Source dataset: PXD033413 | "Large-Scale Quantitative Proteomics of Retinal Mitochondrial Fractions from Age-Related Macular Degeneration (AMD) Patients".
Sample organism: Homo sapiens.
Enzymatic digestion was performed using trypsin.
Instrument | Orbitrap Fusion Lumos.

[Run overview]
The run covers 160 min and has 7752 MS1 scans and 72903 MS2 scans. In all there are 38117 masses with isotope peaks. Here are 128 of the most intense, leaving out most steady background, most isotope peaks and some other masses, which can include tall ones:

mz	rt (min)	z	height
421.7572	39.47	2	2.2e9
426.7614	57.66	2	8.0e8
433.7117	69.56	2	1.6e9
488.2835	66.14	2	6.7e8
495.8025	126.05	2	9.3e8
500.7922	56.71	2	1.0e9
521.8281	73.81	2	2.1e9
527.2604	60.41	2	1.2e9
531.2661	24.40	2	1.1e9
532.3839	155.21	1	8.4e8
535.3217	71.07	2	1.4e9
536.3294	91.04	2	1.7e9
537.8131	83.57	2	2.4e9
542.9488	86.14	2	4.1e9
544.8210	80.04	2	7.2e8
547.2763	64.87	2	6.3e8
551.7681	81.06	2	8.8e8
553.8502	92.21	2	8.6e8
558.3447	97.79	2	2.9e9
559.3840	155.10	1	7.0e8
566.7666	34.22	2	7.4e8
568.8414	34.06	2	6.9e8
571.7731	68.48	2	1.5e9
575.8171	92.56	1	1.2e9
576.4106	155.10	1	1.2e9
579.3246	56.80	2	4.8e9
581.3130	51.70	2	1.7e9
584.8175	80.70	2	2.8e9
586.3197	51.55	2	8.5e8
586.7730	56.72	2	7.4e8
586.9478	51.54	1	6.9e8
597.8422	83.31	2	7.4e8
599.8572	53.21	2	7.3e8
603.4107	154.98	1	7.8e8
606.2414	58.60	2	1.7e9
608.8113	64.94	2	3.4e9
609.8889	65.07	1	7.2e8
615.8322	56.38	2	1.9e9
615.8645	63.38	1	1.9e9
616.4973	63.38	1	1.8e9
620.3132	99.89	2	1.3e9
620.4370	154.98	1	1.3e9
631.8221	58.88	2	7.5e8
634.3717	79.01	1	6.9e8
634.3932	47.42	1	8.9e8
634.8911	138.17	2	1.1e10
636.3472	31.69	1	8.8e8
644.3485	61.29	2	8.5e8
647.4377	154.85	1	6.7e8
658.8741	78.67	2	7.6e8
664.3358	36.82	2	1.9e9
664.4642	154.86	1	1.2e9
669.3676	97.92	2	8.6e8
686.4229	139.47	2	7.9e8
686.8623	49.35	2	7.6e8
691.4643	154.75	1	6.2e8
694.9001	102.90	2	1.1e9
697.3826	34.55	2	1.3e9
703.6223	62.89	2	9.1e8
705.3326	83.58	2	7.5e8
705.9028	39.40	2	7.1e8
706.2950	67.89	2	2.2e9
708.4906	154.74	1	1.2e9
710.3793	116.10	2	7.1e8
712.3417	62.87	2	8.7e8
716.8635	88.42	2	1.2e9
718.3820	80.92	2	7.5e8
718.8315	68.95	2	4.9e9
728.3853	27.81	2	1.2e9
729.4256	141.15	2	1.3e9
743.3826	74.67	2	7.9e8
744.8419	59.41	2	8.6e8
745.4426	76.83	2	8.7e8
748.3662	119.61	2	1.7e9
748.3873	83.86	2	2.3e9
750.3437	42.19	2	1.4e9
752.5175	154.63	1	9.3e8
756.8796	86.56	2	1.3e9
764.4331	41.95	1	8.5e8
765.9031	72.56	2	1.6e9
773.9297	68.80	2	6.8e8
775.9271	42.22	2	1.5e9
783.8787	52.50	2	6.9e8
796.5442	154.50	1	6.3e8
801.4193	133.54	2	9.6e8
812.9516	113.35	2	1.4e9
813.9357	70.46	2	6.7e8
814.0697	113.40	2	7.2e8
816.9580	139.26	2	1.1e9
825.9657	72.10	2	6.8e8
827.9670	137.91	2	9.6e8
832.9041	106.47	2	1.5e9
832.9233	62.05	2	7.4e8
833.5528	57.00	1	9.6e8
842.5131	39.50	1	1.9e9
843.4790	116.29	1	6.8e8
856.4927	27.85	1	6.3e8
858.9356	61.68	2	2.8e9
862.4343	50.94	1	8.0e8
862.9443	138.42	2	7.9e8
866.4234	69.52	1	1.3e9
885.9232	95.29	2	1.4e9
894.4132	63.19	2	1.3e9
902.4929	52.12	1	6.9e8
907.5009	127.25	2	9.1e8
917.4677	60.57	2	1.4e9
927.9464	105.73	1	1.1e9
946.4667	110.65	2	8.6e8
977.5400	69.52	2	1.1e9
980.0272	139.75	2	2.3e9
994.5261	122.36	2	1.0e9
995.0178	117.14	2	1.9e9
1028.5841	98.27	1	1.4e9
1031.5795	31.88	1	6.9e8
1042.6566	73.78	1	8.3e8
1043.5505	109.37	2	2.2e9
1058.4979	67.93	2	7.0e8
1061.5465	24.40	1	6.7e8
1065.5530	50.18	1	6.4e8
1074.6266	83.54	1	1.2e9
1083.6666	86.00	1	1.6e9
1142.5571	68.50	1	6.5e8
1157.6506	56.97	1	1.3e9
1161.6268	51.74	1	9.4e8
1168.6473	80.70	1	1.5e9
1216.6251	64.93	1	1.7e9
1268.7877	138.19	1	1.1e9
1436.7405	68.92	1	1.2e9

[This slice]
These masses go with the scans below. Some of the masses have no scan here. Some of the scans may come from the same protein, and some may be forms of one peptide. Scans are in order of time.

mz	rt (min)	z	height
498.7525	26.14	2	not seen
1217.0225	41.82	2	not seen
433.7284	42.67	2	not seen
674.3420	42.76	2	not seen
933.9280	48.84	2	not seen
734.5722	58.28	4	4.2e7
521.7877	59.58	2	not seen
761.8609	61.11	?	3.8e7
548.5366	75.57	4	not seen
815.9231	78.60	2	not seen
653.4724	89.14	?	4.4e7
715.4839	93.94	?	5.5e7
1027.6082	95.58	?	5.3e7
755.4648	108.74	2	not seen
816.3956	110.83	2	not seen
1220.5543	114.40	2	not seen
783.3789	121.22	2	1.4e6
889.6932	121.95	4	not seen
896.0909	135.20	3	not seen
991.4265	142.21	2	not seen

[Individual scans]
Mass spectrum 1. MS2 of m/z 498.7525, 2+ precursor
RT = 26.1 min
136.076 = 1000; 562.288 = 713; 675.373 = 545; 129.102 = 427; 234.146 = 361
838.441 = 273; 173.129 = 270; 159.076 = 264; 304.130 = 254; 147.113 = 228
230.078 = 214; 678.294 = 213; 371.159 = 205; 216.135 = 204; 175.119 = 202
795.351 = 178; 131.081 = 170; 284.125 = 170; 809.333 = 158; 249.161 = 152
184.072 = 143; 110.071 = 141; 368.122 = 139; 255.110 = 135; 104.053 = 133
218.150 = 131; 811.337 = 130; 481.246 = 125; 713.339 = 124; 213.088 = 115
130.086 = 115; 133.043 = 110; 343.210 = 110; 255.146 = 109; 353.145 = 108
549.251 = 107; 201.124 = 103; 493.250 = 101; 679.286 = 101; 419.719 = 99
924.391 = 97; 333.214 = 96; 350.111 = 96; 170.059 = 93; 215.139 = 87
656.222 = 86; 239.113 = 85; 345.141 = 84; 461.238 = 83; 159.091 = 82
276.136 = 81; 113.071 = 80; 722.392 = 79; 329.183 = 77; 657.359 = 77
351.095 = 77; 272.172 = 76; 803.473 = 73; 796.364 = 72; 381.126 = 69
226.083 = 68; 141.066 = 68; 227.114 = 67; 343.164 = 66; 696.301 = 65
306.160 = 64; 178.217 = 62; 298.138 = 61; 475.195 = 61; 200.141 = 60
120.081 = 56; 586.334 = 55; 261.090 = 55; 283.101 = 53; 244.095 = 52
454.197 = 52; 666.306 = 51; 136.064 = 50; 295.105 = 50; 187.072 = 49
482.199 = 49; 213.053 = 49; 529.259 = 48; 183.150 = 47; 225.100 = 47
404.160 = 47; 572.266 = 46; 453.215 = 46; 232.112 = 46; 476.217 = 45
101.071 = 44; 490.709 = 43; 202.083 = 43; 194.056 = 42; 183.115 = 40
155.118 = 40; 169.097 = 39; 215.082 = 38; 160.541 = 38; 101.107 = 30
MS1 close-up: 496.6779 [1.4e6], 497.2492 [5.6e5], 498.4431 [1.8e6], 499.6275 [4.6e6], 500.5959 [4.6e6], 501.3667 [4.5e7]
Match: GTYLTNEAK
Chance of being right: 99%
Alternative assignments: nothing close
Protein: Cell adhesion molecule 2 (CADM2, Q8N3J6)
Peak assignments: 147.11 y1, 218.15 y2, 461.24 y4, 562.29 y5, 675.37 y6, 838.44 y7, 419.72 y7 2+, 159.08 b2, 129.10 y1-H2O, 130.09 y1-NH3, 200.14 y2-H2O, 201.12 y2-NH3, 329.18 y3-H2O, 657.36 y6-H2O, 141.07 b2-H2O, 304.13 b3-H2O, 131.08 a2, 345.14 TNE internal, 101.11 imm. K, 136.08 imm. Y

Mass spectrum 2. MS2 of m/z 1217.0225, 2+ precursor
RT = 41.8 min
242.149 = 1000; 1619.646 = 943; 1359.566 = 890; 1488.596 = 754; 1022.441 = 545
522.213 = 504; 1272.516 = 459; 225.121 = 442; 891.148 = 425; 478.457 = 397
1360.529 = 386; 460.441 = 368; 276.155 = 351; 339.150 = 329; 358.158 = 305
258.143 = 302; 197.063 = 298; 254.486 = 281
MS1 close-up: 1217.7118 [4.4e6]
Match: LQQDSEIMESSYKEDQMDEK
Chance of being right: 90%
Alternative assignments: nothing close
Protein: GPI-anchor transamidase (PIGK, Q92643)
Peak assignments: 276.16 y2, 1022.44 y8, 1359.57 y11, 1488.60 y12, 1619.65 y13, 242.15 b2, 258.14 y2-H2O, 225.12 b2-NH3

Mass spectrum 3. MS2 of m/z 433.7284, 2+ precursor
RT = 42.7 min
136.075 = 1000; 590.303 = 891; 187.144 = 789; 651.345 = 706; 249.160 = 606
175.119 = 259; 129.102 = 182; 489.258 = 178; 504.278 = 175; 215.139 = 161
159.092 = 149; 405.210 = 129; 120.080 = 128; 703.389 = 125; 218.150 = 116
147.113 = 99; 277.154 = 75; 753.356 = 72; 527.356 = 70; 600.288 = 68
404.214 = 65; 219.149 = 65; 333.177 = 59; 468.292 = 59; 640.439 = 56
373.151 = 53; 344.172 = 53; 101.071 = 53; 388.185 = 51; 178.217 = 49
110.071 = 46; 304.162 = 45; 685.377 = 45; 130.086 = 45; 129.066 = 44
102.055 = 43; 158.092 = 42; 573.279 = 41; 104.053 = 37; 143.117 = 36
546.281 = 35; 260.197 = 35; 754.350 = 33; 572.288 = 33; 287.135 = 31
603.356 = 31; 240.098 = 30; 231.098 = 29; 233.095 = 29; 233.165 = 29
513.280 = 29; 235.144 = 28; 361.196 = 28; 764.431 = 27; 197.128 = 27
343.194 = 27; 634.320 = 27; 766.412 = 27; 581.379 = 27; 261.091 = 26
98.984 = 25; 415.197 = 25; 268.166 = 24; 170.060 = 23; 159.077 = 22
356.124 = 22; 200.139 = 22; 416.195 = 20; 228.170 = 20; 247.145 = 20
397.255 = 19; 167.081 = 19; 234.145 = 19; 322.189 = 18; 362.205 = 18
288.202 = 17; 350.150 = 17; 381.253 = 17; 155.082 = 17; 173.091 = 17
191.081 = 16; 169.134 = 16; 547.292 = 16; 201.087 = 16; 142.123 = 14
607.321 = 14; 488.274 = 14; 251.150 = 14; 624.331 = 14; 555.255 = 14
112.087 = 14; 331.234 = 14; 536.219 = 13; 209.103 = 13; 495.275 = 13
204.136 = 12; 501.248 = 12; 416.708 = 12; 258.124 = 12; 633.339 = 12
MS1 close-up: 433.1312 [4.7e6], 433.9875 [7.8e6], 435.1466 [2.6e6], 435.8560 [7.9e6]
Match: YLTGAWR
Chance of being right: 98%
Alternative assignments: nothing close
Protein: Dolichyl-phosphate beta-glucosyltransferase (ALG5, Q9Y673)
Peak assignments: 175.12 y1, 361.20 y2, 489.26 y4, 590.30 y5, 703.39 y6, 277.15 b2, 158.09 y1-NH3, 344.17 y2-NH3, 572.29 y5-H2O, 573.28 y5-NH3, 685.38 y6-H2O, 343.19 y6-H2O 2+, 249.16 a2, 101.07 GA-CO internal, 129.07 GA internal, 159.08 TG internal, 258.12 AW internal, 416.20 TGAW internal, 112.09 imm. R-NH3, 136.08 imm. Y, 159.09 imm. W
Looks chimeric with: TLFVTER (2+), giving 215.14 b2, 304.16 y2, 362.21 b3, 405.21 y3, 504.28 y4, 651.35 y5, 764.43 y6

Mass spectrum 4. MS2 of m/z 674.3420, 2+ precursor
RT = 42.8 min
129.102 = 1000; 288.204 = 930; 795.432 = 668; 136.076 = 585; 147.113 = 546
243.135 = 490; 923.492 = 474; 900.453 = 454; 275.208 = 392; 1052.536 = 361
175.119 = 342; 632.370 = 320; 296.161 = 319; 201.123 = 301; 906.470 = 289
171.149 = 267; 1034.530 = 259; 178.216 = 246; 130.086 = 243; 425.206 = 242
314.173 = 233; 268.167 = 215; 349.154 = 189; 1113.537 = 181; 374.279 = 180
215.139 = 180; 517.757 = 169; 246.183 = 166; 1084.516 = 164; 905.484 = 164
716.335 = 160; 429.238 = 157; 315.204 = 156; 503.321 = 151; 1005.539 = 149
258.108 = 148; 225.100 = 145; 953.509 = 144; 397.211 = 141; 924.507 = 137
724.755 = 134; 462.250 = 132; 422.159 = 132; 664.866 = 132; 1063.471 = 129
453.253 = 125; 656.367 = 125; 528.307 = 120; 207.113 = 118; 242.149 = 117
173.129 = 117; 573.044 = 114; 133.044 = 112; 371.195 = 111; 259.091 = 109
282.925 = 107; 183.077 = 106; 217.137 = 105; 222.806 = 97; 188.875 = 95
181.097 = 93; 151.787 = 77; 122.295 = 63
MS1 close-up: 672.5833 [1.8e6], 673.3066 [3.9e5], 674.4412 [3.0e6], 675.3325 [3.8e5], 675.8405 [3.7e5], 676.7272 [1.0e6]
Match: [Gln->pyro-Glu]-QALEQYEEVKK
Chance of being right: 99%
Alternative assignments: nothing close
Protein: Switch-associated protein 70 (SWAP70, Q9UH65)
Peak assignments: 147.11 y1, 275.21 y2, 374.28 y3, 503.32 y4, 632.37 y5, 795.43 y6, 923.49 y7, 462.25 y7 2+, 1052.54 y8, 183.08 b2, 296.16 b3, 425.21 b4, 716.34 b6, 129.10 y1-H2O, 130.09 y1-NH3, 905.48 y7-H2O, 906.47 y7-NH3, 1034.53 y8-H2O, 517.76 y8-H2O 2+, 268.17 a3, 397.21 a4, 215.14 LE-CO internal, 243.14 LE internal, 258.11 EQ internal, 314.17 ALE internal, 371.20 LEQ internal, 422.16 YEE internal, 136.08 imm. Y

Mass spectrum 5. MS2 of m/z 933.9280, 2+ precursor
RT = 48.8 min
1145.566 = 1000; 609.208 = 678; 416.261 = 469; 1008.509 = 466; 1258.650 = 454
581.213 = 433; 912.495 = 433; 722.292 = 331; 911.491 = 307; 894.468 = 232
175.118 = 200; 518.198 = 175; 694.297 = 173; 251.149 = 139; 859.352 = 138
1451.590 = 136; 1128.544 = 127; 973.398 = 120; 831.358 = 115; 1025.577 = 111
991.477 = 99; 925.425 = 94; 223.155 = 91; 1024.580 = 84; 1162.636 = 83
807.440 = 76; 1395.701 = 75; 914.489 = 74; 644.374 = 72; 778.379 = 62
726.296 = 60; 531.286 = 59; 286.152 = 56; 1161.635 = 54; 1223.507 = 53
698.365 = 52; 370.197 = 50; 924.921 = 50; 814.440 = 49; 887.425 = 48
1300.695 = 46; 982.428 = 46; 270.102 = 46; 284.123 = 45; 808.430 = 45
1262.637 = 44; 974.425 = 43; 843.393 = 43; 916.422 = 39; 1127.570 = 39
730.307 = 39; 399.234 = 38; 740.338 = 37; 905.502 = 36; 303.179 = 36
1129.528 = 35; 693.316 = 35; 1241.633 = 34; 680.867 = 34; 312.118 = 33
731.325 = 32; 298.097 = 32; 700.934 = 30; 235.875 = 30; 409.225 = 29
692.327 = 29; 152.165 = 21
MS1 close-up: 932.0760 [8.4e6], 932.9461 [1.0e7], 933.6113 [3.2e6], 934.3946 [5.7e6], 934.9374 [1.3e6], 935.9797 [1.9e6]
Match: [Gln->pyro-Glu]-QEAC[Carbamidomethyl]HLHNSYLDLQR
Chance of being right: 99%
Alternative assignments: nothing close
Protein: Protein sel-1 homolog 3 (SEL1L3, Q68CR1)
Peak assignments: 175.12 y1, 303.18 y2, 416.26 y3, 531.29 y4, 644.37 y5, 807.44 y6, 894.47 y7, 1008.51 y8, 1145.57 y9, 1258.65 y10, 1395.70 y11, 698.37 y11 2+, 778.38 y12 2+, 312.12 b3, 609.21 b5, 722.29 b6, 859.35 b7, 973.40 b8, 1223.51 b10, 1451.59 b12, 726.30 b12 2+, 286.15 y2-NH3, 399.23 y3-NH3, 991.48 y8-NH3, 1127.57 y9-H2O, 1128.54 y9-NH3, 1241.63 y10-NH3, 284.12 a3, 581.21 a5, 694.30 a6, 831.36 a7, 924.92 prec-H2O 2+, 925.43 prec-NH3 2+, 223.16 HL-CO internal, 251.15 HL internal, 270.10 C[Carbamidomethyl]H-CO internal, 298.10 C[Carbamidomethyl]H internal

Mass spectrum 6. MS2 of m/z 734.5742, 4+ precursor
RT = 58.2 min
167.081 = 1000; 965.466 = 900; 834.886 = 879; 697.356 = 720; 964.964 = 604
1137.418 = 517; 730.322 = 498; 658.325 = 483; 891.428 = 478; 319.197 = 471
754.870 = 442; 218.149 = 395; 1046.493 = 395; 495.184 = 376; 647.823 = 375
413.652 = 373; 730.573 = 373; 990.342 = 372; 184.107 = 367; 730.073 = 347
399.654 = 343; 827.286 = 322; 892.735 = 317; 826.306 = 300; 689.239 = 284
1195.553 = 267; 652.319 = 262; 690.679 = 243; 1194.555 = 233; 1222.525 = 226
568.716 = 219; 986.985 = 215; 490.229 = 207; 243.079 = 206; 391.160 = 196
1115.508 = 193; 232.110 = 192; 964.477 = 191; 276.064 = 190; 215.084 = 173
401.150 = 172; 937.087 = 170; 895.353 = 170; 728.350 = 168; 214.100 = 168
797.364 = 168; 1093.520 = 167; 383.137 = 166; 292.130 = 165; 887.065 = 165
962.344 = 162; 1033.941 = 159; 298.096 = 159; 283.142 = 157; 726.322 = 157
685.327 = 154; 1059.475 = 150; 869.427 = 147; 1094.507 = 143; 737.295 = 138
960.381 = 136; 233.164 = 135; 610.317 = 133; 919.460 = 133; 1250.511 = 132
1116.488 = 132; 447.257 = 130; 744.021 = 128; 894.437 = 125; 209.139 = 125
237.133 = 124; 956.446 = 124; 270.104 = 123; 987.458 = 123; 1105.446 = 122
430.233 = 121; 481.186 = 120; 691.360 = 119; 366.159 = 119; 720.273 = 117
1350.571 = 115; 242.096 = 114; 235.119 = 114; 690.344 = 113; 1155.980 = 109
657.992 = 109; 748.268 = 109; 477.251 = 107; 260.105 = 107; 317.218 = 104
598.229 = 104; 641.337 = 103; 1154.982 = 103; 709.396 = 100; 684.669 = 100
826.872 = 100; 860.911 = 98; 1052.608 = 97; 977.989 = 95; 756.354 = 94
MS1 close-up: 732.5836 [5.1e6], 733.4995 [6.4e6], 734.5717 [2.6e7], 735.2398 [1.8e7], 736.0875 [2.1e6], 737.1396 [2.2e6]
Match: QMGTEC[Carbamidomethyl]HYFIC[Carbamidomethyl]DVGNREEVYQTAK
Chance of being right: 99%
Alternative assignments: nothing close
Protein: Short-chain dehydrogenase/reductase 3 (DHRS3, O75911)
Peak assignments: 218.15 y2, 319.20 y3, 447.26 y4, 610.32 y5, 709.40 y6, 647.82 y11 2+, 697.36 y12 2+, 754.87 y13 2+, 834.89 y14 2+, 891.43 y15 2+, 964.96 y16 2+, 1046.49 y17 2+, 892.74 y22 3+, 260.11 b2, 430.23 y4-NH3, 956.45 y16-NH3 2+, 242.10 b2-H2O, 243.08 b2-NH3, 401.15 b4-NH3, 689.24 b6-H2O, 826.31 b7-H2O, 827.29 b7-NH3, 413.65 b7-H2O 2+, 990.34 b8-NH3, 495.18 b8-H2O 2+, 1137.42 b9-NH3, 568.72 b9-H2O 2+, 1105.45 b18-NH3 2+, 1154.98 b19-NH3 2+, 1350.57 b22-H2O 2+, 232.11 a2, 730.07 prec-H2O 4+, 730.32 prec-NH3 4+, 270.10 C[Carbamidomethyl]H-CO internal, 276.06 C[Carbamidomethyl]D internal, 292.13 YQ internal, 298.10 C[Carbamidomethyl]H internal, 730.57 prec-NH3 4+ isotope, 965.47 y16 2+ isotope
Looks chimeric with: MPHVQYIHTEASESLC[Carbamidomethyl]GLK (3+), giving 317.22 y3, 366.16 b3, 477.25 y4, 756.35 b6, 964.48 y9, 1093.52 y10

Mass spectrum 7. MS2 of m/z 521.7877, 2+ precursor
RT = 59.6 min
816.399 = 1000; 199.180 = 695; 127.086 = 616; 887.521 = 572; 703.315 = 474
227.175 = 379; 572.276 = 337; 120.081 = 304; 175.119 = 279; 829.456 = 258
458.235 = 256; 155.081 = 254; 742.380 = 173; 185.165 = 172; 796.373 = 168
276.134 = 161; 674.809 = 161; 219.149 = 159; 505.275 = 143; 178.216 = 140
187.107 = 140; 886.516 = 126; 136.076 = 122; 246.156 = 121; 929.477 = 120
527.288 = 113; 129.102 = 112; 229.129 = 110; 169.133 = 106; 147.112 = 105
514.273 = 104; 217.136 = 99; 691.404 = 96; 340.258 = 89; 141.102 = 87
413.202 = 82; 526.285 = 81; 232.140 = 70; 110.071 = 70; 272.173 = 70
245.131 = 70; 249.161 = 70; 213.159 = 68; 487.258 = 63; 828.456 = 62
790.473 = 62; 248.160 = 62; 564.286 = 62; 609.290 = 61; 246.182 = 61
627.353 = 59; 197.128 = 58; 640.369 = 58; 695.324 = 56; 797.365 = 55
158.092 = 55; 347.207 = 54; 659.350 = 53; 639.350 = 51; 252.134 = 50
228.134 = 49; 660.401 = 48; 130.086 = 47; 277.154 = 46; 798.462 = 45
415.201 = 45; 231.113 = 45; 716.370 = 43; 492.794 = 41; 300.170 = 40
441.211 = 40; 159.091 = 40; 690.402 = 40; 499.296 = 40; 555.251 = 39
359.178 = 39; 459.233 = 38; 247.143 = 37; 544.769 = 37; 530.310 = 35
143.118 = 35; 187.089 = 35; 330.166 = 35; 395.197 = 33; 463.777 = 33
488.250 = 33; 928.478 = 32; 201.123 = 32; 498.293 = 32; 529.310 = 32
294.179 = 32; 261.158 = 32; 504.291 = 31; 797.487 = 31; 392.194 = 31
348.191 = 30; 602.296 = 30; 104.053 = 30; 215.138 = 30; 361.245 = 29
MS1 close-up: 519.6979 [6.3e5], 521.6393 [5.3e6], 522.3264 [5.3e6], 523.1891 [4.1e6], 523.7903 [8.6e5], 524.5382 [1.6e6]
Match: LILMNPEGR
Chance of being right: 99%
Alternative assignments: nothing close
Protein: Receptor-type tyrosine-protein phosphatase mu (PTPRM, P28827)
Peak assignments: 175.12 y1, 232.14 y2, 458.24 y4, 572.28 y5, 703.32 y6, 816.40 y7, 929.48 y8, 227.18 b2, 340.26 b3, 158.09 y1-NH3, 441.21 y4-NH3, 555.25 y5-NH3, 199.18 a2, 104.05 imm. M

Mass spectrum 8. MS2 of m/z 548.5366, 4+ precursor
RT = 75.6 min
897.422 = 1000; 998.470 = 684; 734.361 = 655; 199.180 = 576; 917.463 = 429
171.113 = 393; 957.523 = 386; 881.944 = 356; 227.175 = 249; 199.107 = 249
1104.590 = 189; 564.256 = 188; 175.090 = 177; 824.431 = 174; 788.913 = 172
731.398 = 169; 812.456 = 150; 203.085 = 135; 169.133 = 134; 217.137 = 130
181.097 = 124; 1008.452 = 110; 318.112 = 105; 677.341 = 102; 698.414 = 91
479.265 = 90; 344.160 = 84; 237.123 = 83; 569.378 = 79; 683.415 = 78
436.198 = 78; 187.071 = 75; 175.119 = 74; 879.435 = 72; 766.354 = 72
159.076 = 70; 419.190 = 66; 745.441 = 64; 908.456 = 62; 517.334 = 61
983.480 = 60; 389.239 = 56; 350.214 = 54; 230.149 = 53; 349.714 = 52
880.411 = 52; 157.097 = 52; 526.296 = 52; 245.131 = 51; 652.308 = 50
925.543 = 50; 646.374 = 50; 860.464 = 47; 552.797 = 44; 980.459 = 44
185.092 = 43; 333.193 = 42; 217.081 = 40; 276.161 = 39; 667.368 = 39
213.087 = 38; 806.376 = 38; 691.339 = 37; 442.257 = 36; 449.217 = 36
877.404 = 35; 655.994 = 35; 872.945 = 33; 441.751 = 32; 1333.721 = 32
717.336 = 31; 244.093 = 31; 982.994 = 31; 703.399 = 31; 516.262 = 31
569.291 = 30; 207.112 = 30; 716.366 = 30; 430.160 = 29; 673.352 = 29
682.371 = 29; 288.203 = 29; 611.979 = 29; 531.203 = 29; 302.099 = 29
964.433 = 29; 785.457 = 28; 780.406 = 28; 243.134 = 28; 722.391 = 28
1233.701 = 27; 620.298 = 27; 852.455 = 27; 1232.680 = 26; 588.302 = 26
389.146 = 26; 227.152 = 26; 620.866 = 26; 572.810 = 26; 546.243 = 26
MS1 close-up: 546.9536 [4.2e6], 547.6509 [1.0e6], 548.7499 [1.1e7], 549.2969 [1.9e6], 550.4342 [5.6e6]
Match: ILMADADGATKFPDVEKLEK
Chance of being right: 99%
Alternative assignments: nothing close
Protein: Dolichyl-phosphate beta-glucosyltransferase (ALG5, Q9Y673)
Peak assignments: 389.24 y3, 517.33 y4, 646.37 y5, 745.44 y6, 860.46 y7, 957.52 y8, 479.27 y8 2+, 1104.59 y9, 552.80 y9 2+, 1232.68 y10, 1333.72 y11, 667.37 y11 2+, 731.40 y13 2+, 788.91 y14 2+, 824.43 y15 2+, 881.94 y16 2+, 588.30 y16 3+, 917.46 y17 2+, 611.98 y17 3+, 982.99 y18 2+, 227.18 b2, 722.39 y13-H2O 2+, 780.41 y14-NH3 2+, 872.95 y16-H2O 2+, 908.46 y17-H2O 2+, 199.18 a2, 244.09 ADG internal, 302.10 DAD internal, 318.11 MAD internal, 389.15 MADA internal, 569.29 PDVEK internal, 682.37 PDVEKL internal

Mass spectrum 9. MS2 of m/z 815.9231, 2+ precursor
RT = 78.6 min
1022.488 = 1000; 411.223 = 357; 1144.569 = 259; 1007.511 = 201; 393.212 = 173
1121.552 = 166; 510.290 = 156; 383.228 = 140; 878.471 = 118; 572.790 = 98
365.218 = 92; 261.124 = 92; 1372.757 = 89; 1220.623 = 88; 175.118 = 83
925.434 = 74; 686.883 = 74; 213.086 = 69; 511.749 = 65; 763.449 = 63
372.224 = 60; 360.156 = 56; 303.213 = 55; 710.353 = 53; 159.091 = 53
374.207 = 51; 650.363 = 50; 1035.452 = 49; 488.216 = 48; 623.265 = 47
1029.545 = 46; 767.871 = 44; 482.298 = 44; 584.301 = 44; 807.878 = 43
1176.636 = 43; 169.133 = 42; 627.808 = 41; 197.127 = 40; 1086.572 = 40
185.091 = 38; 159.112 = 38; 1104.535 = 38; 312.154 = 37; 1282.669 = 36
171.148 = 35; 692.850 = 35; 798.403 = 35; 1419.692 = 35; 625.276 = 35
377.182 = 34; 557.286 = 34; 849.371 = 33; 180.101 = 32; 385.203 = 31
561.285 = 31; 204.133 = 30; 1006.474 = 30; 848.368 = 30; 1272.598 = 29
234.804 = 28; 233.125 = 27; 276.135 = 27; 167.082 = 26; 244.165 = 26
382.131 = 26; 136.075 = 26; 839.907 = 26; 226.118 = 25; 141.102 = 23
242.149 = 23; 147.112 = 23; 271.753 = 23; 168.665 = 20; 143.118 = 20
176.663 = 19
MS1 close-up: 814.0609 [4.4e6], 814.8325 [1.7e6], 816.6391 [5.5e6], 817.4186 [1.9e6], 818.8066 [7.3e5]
Match: [Gln->pyro-Glu]-QLSVVVPSYNEEKR
Chance of being right: 99%
Alternative assignments: nothing close
Protein: Dolichyl-phosphate beta-glucosyltransferase (ALG5, Q9Y673)
Peak assignments: 175.12 y1, 303.21 y2, 925.43 y7, 1022.49 y8, 511.75 y8 2+, 1121.55 y9, 561.29 y9 2+, 1220.62 y10, 312.15 b3, 411.22 b4, 510.29 b5, 1104.54 y9-NH3, 393.21 b4-H2O, 197.13 a2, 383.23 a4, 482.30 a5, 167.08 PS-H2O internal, 185.09 PS internal, 136.08 imm. Y

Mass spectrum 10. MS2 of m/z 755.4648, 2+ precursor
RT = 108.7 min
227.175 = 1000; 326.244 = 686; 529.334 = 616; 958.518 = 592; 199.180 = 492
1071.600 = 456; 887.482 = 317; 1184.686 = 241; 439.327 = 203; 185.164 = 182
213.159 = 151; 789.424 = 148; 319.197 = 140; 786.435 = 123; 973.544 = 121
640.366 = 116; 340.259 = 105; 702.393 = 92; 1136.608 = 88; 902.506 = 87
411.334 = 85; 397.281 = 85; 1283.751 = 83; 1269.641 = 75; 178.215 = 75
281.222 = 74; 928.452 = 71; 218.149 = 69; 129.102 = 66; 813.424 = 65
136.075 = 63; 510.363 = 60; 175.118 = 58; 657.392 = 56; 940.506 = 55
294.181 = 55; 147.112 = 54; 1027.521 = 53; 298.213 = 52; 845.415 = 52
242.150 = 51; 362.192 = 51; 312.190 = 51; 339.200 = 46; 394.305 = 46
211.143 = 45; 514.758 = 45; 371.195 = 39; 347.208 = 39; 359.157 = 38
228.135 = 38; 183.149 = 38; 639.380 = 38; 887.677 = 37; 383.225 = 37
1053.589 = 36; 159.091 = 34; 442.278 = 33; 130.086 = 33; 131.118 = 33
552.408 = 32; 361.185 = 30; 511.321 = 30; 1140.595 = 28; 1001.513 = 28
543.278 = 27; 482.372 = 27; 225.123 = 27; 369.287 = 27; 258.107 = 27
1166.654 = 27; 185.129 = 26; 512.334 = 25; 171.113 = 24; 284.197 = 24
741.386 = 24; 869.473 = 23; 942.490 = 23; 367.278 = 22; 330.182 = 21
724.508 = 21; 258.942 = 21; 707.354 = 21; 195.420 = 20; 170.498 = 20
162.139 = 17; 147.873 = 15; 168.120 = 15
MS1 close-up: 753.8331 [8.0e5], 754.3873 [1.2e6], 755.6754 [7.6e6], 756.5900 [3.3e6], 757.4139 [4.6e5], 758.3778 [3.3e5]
Match: LLVILATEQPLTAK
Chance of being right: 99%
Alternative assignments: nothing close
Protein: Nucleotide exchange factor SIL1 (SIL1, Q9H173)
Peak assignments: 147.11 y1, 218.15 y2, 319.20 y3, 529.33 y5, 657.39 y6, 786.44 y7, 887.48 y8, 958.52 y9, 1071.60 y10, 1184.69 y11, 1283.75 y12, 227.18 b2, 326.24 b3, 439.33 b4, 552.41 b5, 129.10 y1-H2O, 130.09 y1-NH3, 511.32 y5-H2O, 639.38 y6-H2O, 640.37 y6-NH3, 869.47 y8-H2O, 940.51 y9-H2O, 1053.59 y10-H2O, 199.18 a2, 411.33 a4, 183.15 PL-CO internal, 185.13 LA internal, 185.16 LV-CO internal, 211.14 PL internal, 213.16 LV internal, 258.11 EQ internal, 294.18 PLT-H2O internal, 298.21 ILA internal, 312.19 PLT internal, 339.20 QPL internal, 359.16 TEQ internal, 383.23 PLTA internal, 397.28 VILA internal

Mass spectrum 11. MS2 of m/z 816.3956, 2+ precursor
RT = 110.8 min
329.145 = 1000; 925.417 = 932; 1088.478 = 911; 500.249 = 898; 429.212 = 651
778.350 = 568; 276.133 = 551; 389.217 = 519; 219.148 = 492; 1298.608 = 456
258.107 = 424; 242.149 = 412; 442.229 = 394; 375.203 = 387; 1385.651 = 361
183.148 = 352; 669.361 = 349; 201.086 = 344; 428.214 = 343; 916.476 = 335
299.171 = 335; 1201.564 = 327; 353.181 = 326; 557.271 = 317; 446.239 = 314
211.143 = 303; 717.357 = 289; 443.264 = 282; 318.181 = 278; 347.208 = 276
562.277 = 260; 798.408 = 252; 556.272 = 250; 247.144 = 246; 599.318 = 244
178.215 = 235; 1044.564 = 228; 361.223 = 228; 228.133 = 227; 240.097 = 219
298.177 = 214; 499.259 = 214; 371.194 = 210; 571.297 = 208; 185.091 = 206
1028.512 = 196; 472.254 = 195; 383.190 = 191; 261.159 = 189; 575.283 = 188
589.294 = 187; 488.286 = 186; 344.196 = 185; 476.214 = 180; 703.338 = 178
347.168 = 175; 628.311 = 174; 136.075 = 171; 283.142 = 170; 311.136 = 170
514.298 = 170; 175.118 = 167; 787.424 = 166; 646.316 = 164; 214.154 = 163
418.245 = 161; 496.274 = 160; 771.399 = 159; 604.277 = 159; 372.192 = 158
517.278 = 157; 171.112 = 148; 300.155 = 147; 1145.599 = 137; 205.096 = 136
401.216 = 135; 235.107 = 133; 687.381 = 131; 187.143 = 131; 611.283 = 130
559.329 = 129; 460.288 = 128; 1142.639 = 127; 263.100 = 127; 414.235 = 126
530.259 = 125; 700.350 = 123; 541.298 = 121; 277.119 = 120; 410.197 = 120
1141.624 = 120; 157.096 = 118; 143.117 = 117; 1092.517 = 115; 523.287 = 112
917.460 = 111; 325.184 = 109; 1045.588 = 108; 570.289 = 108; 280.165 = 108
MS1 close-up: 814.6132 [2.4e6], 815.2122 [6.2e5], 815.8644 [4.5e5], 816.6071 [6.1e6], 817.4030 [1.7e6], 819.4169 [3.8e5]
Match: FVSPLYFTDC[Carbamidomethyl]NLR
Chance of being right: 99%
Alternative assignments: nothing close
Protein: Alpha-mannosidase 2C1 (MAN2C1, Q9NTJ4)
Peak assignments: 175.12 y1, 562.28 y4, 778.35 y6, 925.42 y7, 1088.48 y8, 1201.56 y9, 1298.61 y10, 1385.65 y11, 247.14 b2, 219.15 a2, 136.08 imm. Y

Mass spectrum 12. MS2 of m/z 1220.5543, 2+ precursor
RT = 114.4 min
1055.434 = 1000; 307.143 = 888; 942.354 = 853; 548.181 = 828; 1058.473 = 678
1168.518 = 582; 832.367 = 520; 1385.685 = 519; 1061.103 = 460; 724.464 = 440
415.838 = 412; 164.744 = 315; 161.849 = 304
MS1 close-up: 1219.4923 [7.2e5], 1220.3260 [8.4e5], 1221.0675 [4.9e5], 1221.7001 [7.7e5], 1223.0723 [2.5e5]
Match: C[Pyro-carbamidomethyl]EAFGWHAIIVDGHSVEELC[Carbamidomethyl]K
Chance of being right: 35%
Alternative assignments: other, probability 65%
Protein: Transketolase (TKT, P29401), if the peptide is right
Peak assignments: 307.14 y2, 1385.69 y12, 548.18 b5, 942.35 b8, 1055.43 b9, 1168.52 b10, 832.37 b15 2+

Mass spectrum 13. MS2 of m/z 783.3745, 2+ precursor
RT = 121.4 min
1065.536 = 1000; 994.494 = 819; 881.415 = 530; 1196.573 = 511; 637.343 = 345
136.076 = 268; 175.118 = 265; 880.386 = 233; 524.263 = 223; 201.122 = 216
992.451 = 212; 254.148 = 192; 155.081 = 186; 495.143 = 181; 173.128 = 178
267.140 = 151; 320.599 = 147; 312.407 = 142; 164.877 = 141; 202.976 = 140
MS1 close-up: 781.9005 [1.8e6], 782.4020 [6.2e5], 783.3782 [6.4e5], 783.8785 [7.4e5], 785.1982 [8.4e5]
Match: GPSQMALEDLAMFR
Chance of being right: 99%
Alternative assignments: nothing close
Protein: Transketolase (TKT, P29401)
Peak assignments: 175.12 y1, 524.26 y4, 637.34 y5, 881.42 y7, 994.49 y8, 1065.54 y9, 1196.57 y10, 155.08 b2

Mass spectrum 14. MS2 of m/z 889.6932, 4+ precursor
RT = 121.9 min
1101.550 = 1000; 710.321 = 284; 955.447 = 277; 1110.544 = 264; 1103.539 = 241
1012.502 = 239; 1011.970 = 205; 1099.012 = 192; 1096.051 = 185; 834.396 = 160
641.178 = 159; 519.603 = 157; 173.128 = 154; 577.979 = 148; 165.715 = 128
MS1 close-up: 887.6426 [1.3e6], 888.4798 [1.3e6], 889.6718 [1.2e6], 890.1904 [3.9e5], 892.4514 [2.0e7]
Match: FSDHLC[Carbamidomethyl]NIALQESHSAVLPVHVPWGLC[Carbamidomethyl]ELAR
Chance of being right: 60%
Alternative assignments: other, probability 40%
Protein: Transmembrane protein 94 (TMEM94, Q12767), if the peptide is right
Peak assignments: 1101.55 y9, 955.45 b17 2+, 1011.97 b18 2+

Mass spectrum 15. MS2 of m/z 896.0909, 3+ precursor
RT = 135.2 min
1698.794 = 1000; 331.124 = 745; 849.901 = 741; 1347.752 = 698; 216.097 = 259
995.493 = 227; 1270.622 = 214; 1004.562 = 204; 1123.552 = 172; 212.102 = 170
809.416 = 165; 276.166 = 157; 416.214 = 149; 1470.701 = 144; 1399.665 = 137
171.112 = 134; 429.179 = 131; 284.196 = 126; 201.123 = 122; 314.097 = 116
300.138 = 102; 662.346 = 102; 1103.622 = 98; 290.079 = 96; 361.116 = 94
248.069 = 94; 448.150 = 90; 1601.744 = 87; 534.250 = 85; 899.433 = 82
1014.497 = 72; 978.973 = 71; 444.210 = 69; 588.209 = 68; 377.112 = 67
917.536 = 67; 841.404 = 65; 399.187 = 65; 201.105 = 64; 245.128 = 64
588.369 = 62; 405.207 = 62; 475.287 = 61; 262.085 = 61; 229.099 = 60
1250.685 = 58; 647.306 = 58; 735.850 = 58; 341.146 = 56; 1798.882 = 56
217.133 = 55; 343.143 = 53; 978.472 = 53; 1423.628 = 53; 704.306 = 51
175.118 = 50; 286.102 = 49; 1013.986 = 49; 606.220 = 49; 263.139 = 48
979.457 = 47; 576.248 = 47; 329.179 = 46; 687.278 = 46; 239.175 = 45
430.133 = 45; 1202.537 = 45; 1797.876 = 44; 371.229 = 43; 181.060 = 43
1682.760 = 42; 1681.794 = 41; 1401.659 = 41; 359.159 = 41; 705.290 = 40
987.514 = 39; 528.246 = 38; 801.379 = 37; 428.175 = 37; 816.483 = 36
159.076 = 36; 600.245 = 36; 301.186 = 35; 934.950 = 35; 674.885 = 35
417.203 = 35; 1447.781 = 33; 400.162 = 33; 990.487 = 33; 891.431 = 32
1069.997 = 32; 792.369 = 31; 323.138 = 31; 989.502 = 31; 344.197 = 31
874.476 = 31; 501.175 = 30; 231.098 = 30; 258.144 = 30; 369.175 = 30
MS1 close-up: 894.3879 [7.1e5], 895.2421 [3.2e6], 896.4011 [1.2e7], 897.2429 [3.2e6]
Match: GILSC[Carbamidomethyl]EASAVPMAEFQWFKEETR
Chance of being right: 99%
Alternative assignments: nothing close
Protein: Opioid-binding protein/cell adhesion molecule (OPCML, Q14982)
Peak assignments: 175.12 y1, 276.17 y2, 405.21 y3, 534.25 y4, 662.35 y5, 809.42 y6, 995.49 y7, 1123.55 y8, 1270.62 y9, 1399.67 y10, 1470.70 y11, 735.85 y11 2+, 1601.74 y12, 801.38 y12 2+, 1698.79 y13, 849.90 y13 2+, 1797.88 y14, 899.43 y14 2+, 934.95 y15 2+, 978.47 y16 2+, 1013.99 y17 2+, 171.11 b2, 284.20 b3, 371.23 b4, 792.37 y12-H2O 2+, 1070.00 y18-NH3 2+, 159.08 AS internal, 201.11 PM-CO internal, 201.12 LS internal, 229.10 PM internal, 231.10 ET internal, 248.07 SC[Carbamidomethyl] internal, 258.14 KE internal, 262.09 C[Carbamidomethyl]E-CO internal, 290.08 C[Carbamidomethyl]E internal, 300.14 PMA internal, 329.18 ASAV internal, 359.16 EASA internal, 361.12 C[Carbamidomethyl]EA internal, 377.11 SC[Carbamidomethyl]E internal, 429.18 PMAE internal, 448.15 SC[Carbamidomethyl]EA internal, 576.25 PMAEF internal, 704.31 PMAEFQ internal, 978.97 y16 2+ isotope, 1798.88 y14 isotope

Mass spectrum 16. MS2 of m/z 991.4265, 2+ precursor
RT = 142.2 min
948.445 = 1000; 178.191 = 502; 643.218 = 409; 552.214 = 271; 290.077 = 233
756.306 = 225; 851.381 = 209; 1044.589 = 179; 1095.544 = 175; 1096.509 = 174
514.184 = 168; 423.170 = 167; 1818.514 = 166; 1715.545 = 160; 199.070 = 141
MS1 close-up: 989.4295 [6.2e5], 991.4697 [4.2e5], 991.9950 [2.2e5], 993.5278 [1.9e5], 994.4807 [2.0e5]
Match: C[Pyro-carbamidomethyl]PLC[Carbamidomethyl]ELMFPPNYDQSK
Chance of being right: 40%
Alternative assignments: other, probability 60%
Protein: Tax1-binding protein 1 (TAX1BP1, Q86VP1), if the peptide is right
Peak assignments: 851.38 y7, 948.45 y8, 514.18 b4, 643.22 b5, 756.31 b6

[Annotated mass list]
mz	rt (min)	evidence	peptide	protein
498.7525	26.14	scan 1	GTYLTNEAK	CADM2
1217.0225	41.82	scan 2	LQQDSEIMESSYKEDQMDEK	PIGK
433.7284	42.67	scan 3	YLTGAWR	ALG5
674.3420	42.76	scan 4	[Gln->pyro-Glu]-QALEQYEEVKK	SWAP70
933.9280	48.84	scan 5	[Gln->pyro-Glu]-QEAC[Carbamidomethyl]HLHNSYLDLQR	SEL1L3
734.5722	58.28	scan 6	QMGTEC[Carbamidomethyl]HYFIC[Carbamidomethyl]DVGNREEVYQTAK	DHRS3
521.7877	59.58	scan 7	LILMNPEGR	PTPRM
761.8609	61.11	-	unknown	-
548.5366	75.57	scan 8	ILMADADGATKFPDVEKLEK	ALG5
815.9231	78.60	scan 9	[Gln->pyro-Glu]-QLSVVVPSYNEEKR	ALG5
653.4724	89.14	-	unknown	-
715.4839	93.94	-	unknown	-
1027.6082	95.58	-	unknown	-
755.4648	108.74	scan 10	LLVILATEQPLTAK	SIL1
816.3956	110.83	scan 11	FVSPLYFTDC[Carbamidomethyl]NLR	MAN2C1
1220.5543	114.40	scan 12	C[Pyro-carbamidomethyl]EAFGWHAIIVDGHSVEELC[Carbamidomethyl]K (only a guess)	TKT, if the peptide is right
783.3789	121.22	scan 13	GPSQMALEDLAMFR	TKT
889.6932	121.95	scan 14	FSDHLC[Carbamidomethyl]NIALQESHSAVLPVHVPWGLC[Carbamidomethyl]ELAR (uncertain)	TMEM94, if the peptide is right
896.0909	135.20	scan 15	GILSC[Carbamidomethyl]EASAVPMAEFQWFKEETR	OPCML
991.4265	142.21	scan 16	C[Pyro-carbamidomethyl]PLC[Carbamidomethyl]ELMFPPNYDQSK (only a guess)	TAX1BP1, if the peptide is right

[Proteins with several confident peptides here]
- Scans 3, 8 and 9: 3 peptides of Dolichyl-phosphate beta-glucosyltransferase (ALG5, Q9Y673). These scans cover residues 66-79, 159-178 and 310-316 of its 324 residues.